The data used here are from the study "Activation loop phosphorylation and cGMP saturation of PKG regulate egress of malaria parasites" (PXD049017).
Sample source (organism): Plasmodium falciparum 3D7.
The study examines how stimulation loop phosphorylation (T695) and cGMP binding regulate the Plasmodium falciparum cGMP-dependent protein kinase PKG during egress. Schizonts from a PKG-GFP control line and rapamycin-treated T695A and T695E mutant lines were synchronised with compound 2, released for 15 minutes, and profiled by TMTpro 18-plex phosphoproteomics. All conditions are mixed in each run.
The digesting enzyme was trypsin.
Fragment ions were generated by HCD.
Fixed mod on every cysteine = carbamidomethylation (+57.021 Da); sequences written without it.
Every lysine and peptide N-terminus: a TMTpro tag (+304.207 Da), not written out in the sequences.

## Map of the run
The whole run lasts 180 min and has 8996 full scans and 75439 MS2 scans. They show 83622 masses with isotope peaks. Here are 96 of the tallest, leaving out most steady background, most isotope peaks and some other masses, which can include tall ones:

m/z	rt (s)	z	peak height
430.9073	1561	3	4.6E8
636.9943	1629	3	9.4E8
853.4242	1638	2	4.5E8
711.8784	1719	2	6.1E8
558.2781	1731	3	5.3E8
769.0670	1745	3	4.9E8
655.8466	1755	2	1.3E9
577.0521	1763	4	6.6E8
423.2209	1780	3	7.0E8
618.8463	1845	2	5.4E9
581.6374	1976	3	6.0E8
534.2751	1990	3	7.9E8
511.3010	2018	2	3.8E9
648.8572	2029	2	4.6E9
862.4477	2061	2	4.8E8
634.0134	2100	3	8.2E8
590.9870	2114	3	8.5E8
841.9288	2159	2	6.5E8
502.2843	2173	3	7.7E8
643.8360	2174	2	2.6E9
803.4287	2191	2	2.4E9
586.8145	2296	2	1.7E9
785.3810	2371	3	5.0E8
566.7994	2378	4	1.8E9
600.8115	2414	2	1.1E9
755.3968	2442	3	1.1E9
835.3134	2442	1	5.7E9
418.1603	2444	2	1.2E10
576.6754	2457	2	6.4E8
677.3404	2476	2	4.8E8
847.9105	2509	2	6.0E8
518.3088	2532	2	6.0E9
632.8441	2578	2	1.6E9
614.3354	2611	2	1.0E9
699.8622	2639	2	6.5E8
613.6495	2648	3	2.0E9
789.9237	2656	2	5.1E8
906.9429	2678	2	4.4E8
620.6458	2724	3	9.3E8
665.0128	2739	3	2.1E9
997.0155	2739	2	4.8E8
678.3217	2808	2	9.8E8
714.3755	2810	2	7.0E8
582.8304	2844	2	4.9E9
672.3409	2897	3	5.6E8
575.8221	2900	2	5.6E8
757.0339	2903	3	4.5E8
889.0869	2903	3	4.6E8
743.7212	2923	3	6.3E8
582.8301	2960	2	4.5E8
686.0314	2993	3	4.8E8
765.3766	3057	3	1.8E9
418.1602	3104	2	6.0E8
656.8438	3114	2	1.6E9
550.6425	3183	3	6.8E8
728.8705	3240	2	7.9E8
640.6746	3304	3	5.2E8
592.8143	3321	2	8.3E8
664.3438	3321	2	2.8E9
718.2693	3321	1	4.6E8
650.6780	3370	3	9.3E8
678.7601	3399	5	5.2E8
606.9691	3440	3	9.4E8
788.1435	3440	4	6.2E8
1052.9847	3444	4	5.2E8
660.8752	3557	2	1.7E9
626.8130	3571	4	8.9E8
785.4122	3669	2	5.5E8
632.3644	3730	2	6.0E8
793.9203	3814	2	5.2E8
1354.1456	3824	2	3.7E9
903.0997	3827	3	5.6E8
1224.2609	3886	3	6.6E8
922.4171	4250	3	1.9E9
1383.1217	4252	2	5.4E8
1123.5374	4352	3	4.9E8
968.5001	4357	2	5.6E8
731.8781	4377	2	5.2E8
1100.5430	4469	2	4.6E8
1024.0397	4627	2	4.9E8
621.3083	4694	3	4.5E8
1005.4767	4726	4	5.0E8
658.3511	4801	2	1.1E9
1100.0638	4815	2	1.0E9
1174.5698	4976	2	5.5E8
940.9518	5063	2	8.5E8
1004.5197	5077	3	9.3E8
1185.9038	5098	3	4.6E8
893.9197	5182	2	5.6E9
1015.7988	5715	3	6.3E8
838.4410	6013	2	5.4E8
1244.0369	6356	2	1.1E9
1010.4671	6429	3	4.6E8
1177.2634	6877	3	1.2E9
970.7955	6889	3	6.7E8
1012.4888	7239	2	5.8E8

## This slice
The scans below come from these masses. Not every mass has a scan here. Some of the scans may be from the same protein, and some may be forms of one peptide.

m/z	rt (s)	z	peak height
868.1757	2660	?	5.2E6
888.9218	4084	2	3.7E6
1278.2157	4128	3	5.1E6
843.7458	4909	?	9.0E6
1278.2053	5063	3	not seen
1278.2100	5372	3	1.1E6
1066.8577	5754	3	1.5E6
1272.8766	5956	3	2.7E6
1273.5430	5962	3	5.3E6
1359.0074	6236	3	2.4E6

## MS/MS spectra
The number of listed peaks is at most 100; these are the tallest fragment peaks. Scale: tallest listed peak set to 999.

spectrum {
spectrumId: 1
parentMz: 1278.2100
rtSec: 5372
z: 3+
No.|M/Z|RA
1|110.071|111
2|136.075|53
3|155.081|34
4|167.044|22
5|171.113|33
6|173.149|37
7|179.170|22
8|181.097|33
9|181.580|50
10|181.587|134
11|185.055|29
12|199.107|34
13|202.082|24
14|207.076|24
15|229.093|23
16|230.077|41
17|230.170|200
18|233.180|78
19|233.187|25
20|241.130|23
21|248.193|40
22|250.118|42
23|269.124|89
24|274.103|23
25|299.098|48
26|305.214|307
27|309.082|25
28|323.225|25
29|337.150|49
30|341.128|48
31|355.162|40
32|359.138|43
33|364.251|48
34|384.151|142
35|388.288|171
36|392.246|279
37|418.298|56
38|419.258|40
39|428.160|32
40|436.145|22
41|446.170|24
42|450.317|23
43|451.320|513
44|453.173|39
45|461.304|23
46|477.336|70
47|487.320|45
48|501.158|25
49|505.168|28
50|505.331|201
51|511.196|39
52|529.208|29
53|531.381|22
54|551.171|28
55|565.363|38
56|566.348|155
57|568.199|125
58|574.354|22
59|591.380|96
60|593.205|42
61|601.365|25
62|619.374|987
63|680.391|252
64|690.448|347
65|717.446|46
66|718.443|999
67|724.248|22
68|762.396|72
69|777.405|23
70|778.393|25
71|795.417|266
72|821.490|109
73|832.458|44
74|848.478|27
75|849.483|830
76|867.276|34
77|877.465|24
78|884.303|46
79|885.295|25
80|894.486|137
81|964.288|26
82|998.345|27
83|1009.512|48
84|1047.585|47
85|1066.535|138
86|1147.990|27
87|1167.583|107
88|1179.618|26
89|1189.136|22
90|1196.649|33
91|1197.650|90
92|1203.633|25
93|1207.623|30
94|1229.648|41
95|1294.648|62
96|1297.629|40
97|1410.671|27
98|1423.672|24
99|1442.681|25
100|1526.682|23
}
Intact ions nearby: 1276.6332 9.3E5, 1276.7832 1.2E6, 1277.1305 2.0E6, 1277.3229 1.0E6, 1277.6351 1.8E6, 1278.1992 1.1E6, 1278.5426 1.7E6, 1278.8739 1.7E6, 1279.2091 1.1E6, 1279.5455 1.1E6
Candidate: SLNVMPTCSM(ox)PGNDS(ph)DSNDNETGDVDNDK
Match confidence: 0.50
Other candidates: SLNVMPTCSM(ox)PGNDSDS(ph)NDNETGDVDNDK, 0.45
From: Translocon component PTEX150 (PF3D7_1436300, Q8ILA1)
Matched peaks for the first candidate:
mz,ion
155.08,int PG
171.11,int PT-CO
181.10,int PT-H2O
199.11,int PT
202.08,int SN
230.08,int ND
269.12,int PGN
274.10,int TGD
305.21,whole tag
341.13,int PTC-H2O
359.14,int PTC
364.25,a1
384.15,int PGND
392.25,b1
446.17,int PTCS
451.32,y1
477.34,a2
487.32,b2-H2O
505.33,b2
566.35,y2
591.38,a3
593.21,int PTCSM(ox)
601.37,b3-H2O
619.37,b3
680.39,y3
690.45,a4
718.44,b4
777.41,y4-H2O
778.39,y4-NH3
795.42,y4
821.49,a5
832.46,b5-NH3
849.48,b5
877.47,y5-NH3
894.49,y5
1009.51,y6
1047.59,b7
1066.54,y7
1167.58,y8
1179.62,a8
1207.62,b8
1294.65,b9
1410.67,y10
1423.67,b10-H2O

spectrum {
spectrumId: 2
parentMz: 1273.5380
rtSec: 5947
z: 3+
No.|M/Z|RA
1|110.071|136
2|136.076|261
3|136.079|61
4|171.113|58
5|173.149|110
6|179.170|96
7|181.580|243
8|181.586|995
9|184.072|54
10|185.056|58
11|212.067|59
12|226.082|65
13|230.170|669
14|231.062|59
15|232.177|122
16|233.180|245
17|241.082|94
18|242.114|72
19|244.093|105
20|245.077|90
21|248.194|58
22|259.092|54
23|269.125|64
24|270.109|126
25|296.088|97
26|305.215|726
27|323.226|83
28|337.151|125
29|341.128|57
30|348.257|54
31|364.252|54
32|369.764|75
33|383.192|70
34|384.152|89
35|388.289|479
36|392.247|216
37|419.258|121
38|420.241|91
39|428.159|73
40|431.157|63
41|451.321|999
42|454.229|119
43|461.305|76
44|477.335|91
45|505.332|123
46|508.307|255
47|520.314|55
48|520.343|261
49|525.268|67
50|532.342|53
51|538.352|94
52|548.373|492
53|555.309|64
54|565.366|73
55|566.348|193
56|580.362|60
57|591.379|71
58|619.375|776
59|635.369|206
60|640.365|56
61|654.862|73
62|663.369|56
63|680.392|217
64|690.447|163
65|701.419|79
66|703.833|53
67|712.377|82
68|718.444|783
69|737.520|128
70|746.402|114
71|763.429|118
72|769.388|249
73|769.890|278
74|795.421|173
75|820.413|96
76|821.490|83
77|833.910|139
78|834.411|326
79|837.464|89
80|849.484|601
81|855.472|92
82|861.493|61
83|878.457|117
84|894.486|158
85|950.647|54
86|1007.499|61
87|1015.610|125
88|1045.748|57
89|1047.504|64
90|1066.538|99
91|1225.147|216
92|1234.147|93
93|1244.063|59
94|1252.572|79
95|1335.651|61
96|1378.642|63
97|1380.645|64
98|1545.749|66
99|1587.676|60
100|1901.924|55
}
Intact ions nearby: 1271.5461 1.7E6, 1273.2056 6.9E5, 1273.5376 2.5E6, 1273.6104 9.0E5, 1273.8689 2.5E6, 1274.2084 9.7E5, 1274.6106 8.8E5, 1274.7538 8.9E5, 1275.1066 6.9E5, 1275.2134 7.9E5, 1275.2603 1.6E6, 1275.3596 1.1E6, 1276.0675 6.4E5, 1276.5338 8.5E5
Candidate: SLNVMPT(ph)CSMPGNDSDSNDN(deam)ETGDVDNDK via the M+1 peak
Match confidence: 0.25
Other candidates: SLNVMPT(ph)CSMPGNDSDSN(deam)DNETGDVDNDK via the M+1 peak, 0.25; SLNVMPT(ph)CSMPGN(deam)DSDSNDNETGDVDNDK via the M+1 peak, 0.25; SLNVMPT(ph)CSMPGNDSDSNDNETGDVDNDK via the M+2 peak, 0.05; other, 0.20
From: Translocon component PTEX150 (PF3D7_1436300, Q8ILA1)
Matched peaks for the first candidate:
mz,ion
269.13,int PGN
305.22,whole tag
364.25,a1
384.15,int PGND
392.25,b1
451.32,y1
477.34,a2
505.33,b2
566.35,y2
591.38,a3
619.38,b3
663.37,y3-NH3
680.39,y3
690.45,a4
701.42,b4-NH3
718.44,b4
795.42,y4
821.49,a5
849.48,b5
894.49,y5
1066.54,y7

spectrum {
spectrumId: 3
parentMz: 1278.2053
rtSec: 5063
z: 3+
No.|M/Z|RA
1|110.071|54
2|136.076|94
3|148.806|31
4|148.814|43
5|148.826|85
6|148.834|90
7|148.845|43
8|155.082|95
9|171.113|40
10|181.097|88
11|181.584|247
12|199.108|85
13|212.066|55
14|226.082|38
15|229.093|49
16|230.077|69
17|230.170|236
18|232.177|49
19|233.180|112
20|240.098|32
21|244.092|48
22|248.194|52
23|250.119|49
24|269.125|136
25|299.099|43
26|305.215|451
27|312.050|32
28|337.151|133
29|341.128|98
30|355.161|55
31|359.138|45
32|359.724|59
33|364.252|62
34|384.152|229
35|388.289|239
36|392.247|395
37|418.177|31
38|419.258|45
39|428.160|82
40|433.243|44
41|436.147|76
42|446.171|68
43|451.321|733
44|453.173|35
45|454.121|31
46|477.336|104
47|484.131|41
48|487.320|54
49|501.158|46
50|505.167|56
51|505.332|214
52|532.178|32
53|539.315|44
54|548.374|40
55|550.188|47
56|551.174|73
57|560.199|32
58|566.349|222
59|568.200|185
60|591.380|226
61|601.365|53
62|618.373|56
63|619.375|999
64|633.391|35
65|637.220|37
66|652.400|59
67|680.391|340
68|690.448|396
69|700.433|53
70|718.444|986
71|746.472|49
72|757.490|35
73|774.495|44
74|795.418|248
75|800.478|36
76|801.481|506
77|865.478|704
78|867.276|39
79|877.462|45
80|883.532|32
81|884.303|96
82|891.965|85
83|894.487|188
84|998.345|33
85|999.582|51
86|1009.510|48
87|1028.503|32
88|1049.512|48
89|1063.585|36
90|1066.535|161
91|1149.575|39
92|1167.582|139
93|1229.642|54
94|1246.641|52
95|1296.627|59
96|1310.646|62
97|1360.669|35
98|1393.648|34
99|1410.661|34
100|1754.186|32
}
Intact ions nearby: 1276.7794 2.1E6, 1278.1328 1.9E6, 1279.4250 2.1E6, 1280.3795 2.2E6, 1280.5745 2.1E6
Candidate: SLNVM(ox)PTCSMPGNDS(ph)DSNDNETGDVDNDK
Match confidence: 0.45
Other candidates: SLNVM(ox)PTCSMPGNDSDS(ph)NDNETGDVDNDK, 0.45; SLNVM(ox)PTCS(ph)MPGNDSDSNDNETGDVDNDK, 0.05
From: Translocon component PTEX150 (PF3D7_1436300, Q8ILA1)
Matched peaks for the first candidate:
mz,ion
155.08,int PG
171.11,int PT-CO
181.10,int PT-H2O
199.11,int PT
226.08,int NE-H2O
230.08,int ND
244.09,int NE
269.13,int PGN
305.22,whole tag
341.13,int PTC-H2O
359.14,int PTC
364.25,a1
384.15,int PGND
392.25,b1
446.17,int PTCS
451.32,y1
477.34,a2
487.32,b2-H2O
505.33,b2
566.35,y2
591.38,a3
601.37,b3-H2O
619.38,b3
680.39,y3
690.45,a4
700.43,b4-H2O
718.44,b4
795.42,y4
801.48,b5-CH4SO
865.48,b5
877.46,y5-NH3
894.49,y5
999.58,b7-CH4SO
1009.51,y6
1049.51,y7-NH3
1063.59,b7
1066.54,y7
1149.58,y8-H2O
1167.58,y8
1246.64,b9-CH4SO
1296.63,y9
1310.65,b9
1393.65,y10-NH3
1410.66,y10

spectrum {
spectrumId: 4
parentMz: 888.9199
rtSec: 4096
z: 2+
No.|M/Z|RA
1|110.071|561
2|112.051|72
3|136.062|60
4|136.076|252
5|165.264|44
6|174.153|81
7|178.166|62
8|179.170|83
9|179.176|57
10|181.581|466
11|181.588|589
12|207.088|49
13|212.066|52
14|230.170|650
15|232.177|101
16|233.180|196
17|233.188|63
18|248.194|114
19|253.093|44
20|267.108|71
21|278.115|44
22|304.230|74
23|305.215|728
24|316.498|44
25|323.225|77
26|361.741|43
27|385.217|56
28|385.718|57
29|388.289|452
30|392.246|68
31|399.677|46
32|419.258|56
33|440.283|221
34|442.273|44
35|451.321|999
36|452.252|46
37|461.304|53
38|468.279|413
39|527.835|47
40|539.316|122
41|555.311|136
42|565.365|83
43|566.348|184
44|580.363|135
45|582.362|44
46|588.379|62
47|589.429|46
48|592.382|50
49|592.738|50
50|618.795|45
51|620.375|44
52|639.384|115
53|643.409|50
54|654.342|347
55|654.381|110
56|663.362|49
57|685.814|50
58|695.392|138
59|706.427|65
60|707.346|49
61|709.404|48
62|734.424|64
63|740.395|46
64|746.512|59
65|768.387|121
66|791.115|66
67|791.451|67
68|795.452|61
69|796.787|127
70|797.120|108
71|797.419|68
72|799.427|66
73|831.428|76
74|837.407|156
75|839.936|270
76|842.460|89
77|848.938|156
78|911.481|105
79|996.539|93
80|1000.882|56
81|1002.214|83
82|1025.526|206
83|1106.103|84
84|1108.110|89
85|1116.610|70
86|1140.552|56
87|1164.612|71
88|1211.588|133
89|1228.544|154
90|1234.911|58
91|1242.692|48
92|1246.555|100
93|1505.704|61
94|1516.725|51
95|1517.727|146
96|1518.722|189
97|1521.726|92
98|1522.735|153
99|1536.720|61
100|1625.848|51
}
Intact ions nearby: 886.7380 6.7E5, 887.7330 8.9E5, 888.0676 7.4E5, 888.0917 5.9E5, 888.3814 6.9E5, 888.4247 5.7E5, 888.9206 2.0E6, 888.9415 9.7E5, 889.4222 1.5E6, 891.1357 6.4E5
Candidate: YADNS(ph)FEDK
Match confidence: 0.99
From: Translocon component PTEX150 (PF3D7_1436300, Q8ILA1)
Matched peaks:
mz,ion
136.08,imm Y
305.22,whole tag
440.28,a1
451.32,y1
468.28,b1
539.32,b2
566.35,y2
654.34,b3
695.39,y3
740.40,a4
768.39,b4
837.41,b5-H3PO4
839.94,parent-H3PO4++
842.46,y4
911.48,y5-H3PO4
1025.53,y6-H3PO4
1140.55,y7-H3PO4
1211.59,y8-H3PO4
1228.54,b8-H3PO4

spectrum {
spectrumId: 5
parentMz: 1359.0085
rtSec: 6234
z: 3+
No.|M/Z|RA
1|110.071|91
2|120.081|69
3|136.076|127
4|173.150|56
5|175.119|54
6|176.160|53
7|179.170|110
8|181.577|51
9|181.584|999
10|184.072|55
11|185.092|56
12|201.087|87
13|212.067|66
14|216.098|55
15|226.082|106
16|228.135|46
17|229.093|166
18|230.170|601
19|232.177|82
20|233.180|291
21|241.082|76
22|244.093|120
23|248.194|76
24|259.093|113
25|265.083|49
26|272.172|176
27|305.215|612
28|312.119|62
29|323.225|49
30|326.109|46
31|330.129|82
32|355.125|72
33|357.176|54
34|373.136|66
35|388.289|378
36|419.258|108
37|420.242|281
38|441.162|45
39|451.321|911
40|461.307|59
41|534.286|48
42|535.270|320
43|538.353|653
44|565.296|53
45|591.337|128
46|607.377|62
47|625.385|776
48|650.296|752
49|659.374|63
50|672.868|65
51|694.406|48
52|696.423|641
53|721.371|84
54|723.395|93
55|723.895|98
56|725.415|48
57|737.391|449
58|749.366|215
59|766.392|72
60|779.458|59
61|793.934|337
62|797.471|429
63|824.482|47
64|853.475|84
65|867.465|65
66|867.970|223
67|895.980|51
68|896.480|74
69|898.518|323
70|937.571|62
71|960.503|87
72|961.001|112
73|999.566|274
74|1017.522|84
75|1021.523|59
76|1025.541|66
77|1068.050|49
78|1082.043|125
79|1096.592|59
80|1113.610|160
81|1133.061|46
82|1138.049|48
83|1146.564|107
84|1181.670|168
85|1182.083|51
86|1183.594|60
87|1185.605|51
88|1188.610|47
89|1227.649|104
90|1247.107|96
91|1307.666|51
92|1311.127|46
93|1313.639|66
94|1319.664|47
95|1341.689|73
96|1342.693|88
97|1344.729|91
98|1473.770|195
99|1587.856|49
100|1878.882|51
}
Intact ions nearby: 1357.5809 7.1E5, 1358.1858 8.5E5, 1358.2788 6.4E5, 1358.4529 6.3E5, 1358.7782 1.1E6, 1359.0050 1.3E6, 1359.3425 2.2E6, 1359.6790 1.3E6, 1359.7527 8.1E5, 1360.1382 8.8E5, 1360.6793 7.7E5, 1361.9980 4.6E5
Candidate: DDDVKYELFGENEEAEELNNNTTTASSK
Match confidence: 0.99
From: Translocon component PTEX150 (PF3D7_1436300, Q8ILA1)
Matched peaks:
mz,ion
120.08,imm F
136.08,imm Y
201.09,int EA
216.10,int NT
226.08,int EN-H2O
228.14,int LN
229.09,int NN
241.08,int EE-H2O
244.09,int EN
259.09,int EE
305.22,whole tag
330.13,int DDV
355.13,int ENE-H2O
357.18,int ELN
373.14,int ENE
420.24,b1
451.32,y1
535.27,b2
538.35,y2
591.34,b5++
607.38,y3-H2O
625.39,y3
650.30,b3
672.87,b6++
696.42,y4
721.37,a4
725.42,int KYE
737.39,b7++
749.37,b4
779.46,y5-H2O
793.93,b8++
797.47,y5
824.48,int VKYE
867.47,b9++
895.98,b10++
896.48,b10++ isotope
898.52,y6
960.50,b11++
961.00,b11++ isotope
999.57,y7
1017.52,b12++
1082.04,b13++
1096.59,y8-NH3
1113.61,y8
1138.05,b14-NH3++
1146.56,b14++
1181.67,b5
1182.08,b15++
1227.65,y9
1311.13,b17++
1341.69,y10
1342.69,y10 isotope
1344.73,b6
1473.77,b7

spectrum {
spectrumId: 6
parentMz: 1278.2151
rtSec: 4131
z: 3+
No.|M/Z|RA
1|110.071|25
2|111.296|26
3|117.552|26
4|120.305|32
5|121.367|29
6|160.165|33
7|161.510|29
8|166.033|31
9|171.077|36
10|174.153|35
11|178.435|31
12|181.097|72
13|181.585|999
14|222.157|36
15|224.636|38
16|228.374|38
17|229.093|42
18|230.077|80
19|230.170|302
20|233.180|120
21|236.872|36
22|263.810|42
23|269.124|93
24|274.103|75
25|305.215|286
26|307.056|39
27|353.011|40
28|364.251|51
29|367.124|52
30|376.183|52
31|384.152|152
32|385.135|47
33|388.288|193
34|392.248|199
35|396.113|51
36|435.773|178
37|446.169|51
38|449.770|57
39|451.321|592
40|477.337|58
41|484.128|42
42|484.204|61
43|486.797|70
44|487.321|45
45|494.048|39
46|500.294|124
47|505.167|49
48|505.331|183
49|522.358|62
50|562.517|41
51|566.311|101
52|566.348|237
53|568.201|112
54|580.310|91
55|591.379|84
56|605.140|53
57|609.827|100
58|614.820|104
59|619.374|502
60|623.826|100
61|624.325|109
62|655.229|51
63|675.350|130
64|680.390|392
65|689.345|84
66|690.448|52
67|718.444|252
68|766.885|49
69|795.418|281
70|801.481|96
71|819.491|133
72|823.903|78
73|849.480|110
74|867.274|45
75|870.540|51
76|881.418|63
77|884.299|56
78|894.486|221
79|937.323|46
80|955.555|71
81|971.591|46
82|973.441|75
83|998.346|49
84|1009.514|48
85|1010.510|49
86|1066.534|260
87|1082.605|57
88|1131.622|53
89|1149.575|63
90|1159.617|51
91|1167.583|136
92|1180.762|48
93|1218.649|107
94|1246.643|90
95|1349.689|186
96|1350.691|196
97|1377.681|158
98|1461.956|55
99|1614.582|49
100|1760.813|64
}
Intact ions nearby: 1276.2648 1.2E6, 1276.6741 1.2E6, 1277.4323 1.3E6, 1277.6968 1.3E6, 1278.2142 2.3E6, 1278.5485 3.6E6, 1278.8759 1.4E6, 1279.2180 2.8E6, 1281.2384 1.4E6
Candidate: SLNVMPT(ph)CSM(ox)PGNDSDSNDNETGDVDNDK
Match confidence: 0.45
Other candidates: SLNVMPTCS(ph)M(ox)PGNDSDSNDNETGDVDNDK, 0.20; SLNVMPTCSM(ox)PGNDS(ph)DSNDNETGDVDNDK, 0.10; SLNVMPTCSM(ox)PGNDSDS(ph)NDNETGDVDNDK, 0.10; other, 0.15
From: Translocon component PTEX150 (PF3D7_1436300, Q8ILA1)
Matched peaks for the first candidate:
mz,ion
269.12,int PGN
274.10,int TGD
305.22,whole tag
364.25,a1
384.15,int PGND
392.25,b1
451.32,y1
477.34,a2
487.32,b2-H2O
505.33,b2
566.35,y2
591.38,a3
619.37,b3
680.39,y3
690.45,a4
718.44,b4
795.42,y4
849.48,b5
894.49,y5
1009.51,y6
1010.51,y6 isotope
1066.53,y7
1149.58,y8-H2O
1167.58,y8

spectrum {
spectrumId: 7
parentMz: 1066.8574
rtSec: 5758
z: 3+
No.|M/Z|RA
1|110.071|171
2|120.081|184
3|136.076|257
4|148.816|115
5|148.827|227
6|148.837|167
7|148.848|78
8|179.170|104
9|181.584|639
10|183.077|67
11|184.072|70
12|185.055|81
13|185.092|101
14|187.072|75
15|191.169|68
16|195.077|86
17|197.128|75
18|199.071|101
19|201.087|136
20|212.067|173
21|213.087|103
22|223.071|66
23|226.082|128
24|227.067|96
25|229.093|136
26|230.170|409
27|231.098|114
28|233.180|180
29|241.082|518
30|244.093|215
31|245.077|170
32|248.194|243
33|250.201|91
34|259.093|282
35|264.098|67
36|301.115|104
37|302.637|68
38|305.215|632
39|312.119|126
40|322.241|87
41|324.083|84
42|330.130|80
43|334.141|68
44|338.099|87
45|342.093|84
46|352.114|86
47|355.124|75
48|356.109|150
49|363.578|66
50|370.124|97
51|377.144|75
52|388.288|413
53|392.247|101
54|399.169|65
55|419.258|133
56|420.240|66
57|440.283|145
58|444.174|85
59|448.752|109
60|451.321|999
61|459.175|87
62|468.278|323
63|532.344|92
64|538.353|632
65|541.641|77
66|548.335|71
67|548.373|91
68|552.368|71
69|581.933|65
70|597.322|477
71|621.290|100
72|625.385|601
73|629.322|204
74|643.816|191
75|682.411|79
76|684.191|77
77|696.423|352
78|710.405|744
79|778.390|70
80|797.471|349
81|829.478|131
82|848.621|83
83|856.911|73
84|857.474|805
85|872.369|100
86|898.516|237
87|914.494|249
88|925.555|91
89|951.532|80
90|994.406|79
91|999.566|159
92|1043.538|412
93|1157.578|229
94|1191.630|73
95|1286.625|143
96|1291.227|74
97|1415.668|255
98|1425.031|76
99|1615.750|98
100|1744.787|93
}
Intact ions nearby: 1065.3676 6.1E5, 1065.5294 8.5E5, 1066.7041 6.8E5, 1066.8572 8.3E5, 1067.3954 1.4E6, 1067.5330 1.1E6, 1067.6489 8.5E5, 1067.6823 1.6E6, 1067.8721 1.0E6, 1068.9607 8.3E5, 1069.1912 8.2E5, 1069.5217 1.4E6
Compared with scan 5, the neutral mass is about 876.45 Da lighter. Recurring here: that scan's y1, y2, y3, y4, y5, y6 and y7. Shifted by that mass: that scan's b6 to 468.28 (b1 here), b7 to 597.32 (b2 here).
Candidate: YELFGENEEAEELNNNTTTASSK
Match confidence: 0.99
From: Translocon component PTEX150 (PF3D7_1436300, Q8ILA1)
Matched peaks:
mz,ion
120.08,imm F
136.08,imm Y
183.08,int EA-H2O
187.07,int GE
201.09,int EA
226.08,int EN-H2O
229.09,int NN
231.10,int EE-CO
241.08,int EE-H2O
244.09,int EN
259.09,int EE
301.12,int GEN
305.22,whole tag
312.12,int EEA-H2O
330.13,int EEA
334.14,int FGE
440.28,a1
444.17,int NEEA
451.32,y1
459.18,int EEAE
468.28,b1
538.35,y2
597.32,b2
625.39,y3
682.41,a3
696.42,y4
710.41,b3
797.47,y5
829.48,a4
857.47,b4
898.52,y6
914.49,b5
999.57,y7
1043.54,b6
1157.58,b7
1286.63,b8
1415.67,b9
1615.75,b11
1744.79,b12

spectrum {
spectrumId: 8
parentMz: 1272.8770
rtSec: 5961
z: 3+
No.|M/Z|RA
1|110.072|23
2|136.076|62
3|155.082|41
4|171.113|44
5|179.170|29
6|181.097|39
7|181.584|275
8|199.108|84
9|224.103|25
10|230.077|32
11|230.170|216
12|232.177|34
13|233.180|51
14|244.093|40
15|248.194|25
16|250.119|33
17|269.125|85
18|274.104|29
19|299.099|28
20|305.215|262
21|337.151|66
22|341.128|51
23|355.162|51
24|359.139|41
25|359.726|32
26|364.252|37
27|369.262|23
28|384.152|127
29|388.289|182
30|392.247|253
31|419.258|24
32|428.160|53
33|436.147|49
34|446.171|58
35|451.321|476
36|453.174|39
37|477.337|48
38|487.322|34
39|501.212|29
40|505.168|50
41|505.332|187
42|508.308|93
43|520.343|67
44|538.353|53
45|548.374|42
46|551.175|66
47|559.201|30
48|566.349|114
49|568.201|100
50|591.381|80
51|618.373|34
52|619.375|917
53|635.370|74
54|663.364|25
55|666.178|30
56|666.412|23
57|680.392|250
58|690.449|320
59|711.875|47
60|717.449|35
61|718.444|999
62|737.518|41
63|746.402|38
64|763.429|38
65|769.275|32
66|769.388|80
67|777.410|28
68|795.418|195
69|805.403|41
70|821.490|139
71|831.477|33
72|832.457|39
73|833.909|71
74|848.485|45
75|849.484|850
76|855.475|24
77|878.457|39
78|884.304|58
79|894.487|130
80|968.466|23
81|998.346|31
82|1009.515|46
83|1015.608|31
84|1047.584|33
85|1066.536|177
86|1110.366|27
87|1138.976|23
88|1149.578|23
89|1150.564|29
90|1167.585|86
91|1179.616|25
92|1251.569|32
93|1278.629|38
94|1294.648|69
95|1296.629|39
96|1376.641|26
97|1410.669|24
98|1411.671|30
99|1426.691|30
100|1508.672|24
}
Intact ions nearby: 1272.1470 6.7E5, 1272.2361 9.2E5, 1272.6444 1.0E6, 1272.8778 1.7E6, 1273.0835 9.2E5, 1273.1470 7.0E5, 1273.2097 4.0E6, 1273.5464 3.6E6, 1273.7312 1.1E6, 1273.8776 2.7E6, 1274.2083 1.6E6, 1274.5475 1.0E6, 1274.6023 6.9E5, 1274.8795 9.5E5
Candidate: SLNVMPTCSMPGNDS(ph)DSNDNETGDVDNDK
Match confidence: 0.50
Other candidates: SLNVMPTCSMPGNDSDS(ph)NDNETGDVDNDK, 0.45
From: Translocon component PTEX150 (PF3D7_1436300, Q8ILA1)
Matched peaks for the first candidate:
mz,ion
155.08,int PG
171.11,int PT-CO
181.10,int PT-H2O
199.11,int PT
230.08,int ND
244.09,int NE
269.13,int PGN
274.10,int TGD
305.22,whole tag
341.13,int PTC-H2O
359.14,int PTC
364.25,a1
384.15,int PGND
392.25,b1
446.17,int PTCS
451.32,y1
477.34,a2
487.32,b2-H2O
505.33,b2
566.35,y2
591.38,a3
619.38,b3
663.36,y3-NH3
666.18,int PGNDS(ph)D
680.39,y3
690.45,a4
718.44,b4
777.41,y4-H2O
795.42,y4
821.49,a5
831.48,b5-H2O
832.46,b5-NH3
849.48,b5
894.49,y5
1009.52,y6
1047.58,b7
1066.54,y7
1149.58,y8-H2O
1150.56,y8-NH3
1167.59,y8
1294.65,b9
1296.63,y9
1410.67,y10
1411.67,y10 isotope
1508.67,y11-NH3

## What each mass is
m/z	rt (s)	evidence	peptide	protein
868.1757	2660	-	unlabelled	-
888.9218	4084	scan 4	YADNS(ph)FEDK	Translocon component PTEX150 (Q8ILA1)
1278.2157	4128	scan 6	SLNVMPT(ph)CSM(ox)PGNDSDSNDNETGDVDNDK (site uncertain)	Translocon component PTEX150 (Q8ILA1)
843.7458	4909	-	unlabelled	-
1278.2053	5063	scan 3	SLNVM(ox)PTCSMPGNDS(ph)DSNDNETGDVDNDK (site uncertain)	Translocon component PTEX150 (Q8ILA1)
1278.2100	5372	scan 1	SLNVMPTCSM(ox)PGNDS(ph)DSNDNETGDVDNDK (site uncertain)	Translocon component PTEX150 (Q8ILA1)
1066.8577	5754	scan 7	YELFGENEEAEELNNNTTTASSK	Translocon component PTEX150 (Q8ILA1)
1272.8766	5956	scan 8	SLNVMPTCSMPGNDS(ph)DSNDNETGDVDNDK (site uncertain)	Translocon component PTEX150 (Q8ILA1)
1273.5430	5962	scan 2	SLNVMPT(ph)CSMPGNDSDSNDN(deam)ETGDVDNDK via the M+1 peak (uncertain)	Translocon component PTEX150 (Q8ILA1)
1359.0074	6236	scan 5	DDDVKYELFGENEEAEELNNNTTTASSK	Translocon component PTEX150 (Q8ILA1)

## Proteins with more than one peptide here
- Scans 1, 2, 3, 4, 5, 6, 7 and 8: 4 peptides of Translocon component PTEX150 (PF3D7_1436300, Q8ILA1). These scans cover residues 28-56, 430-438 and 446-473 of its 993 residues.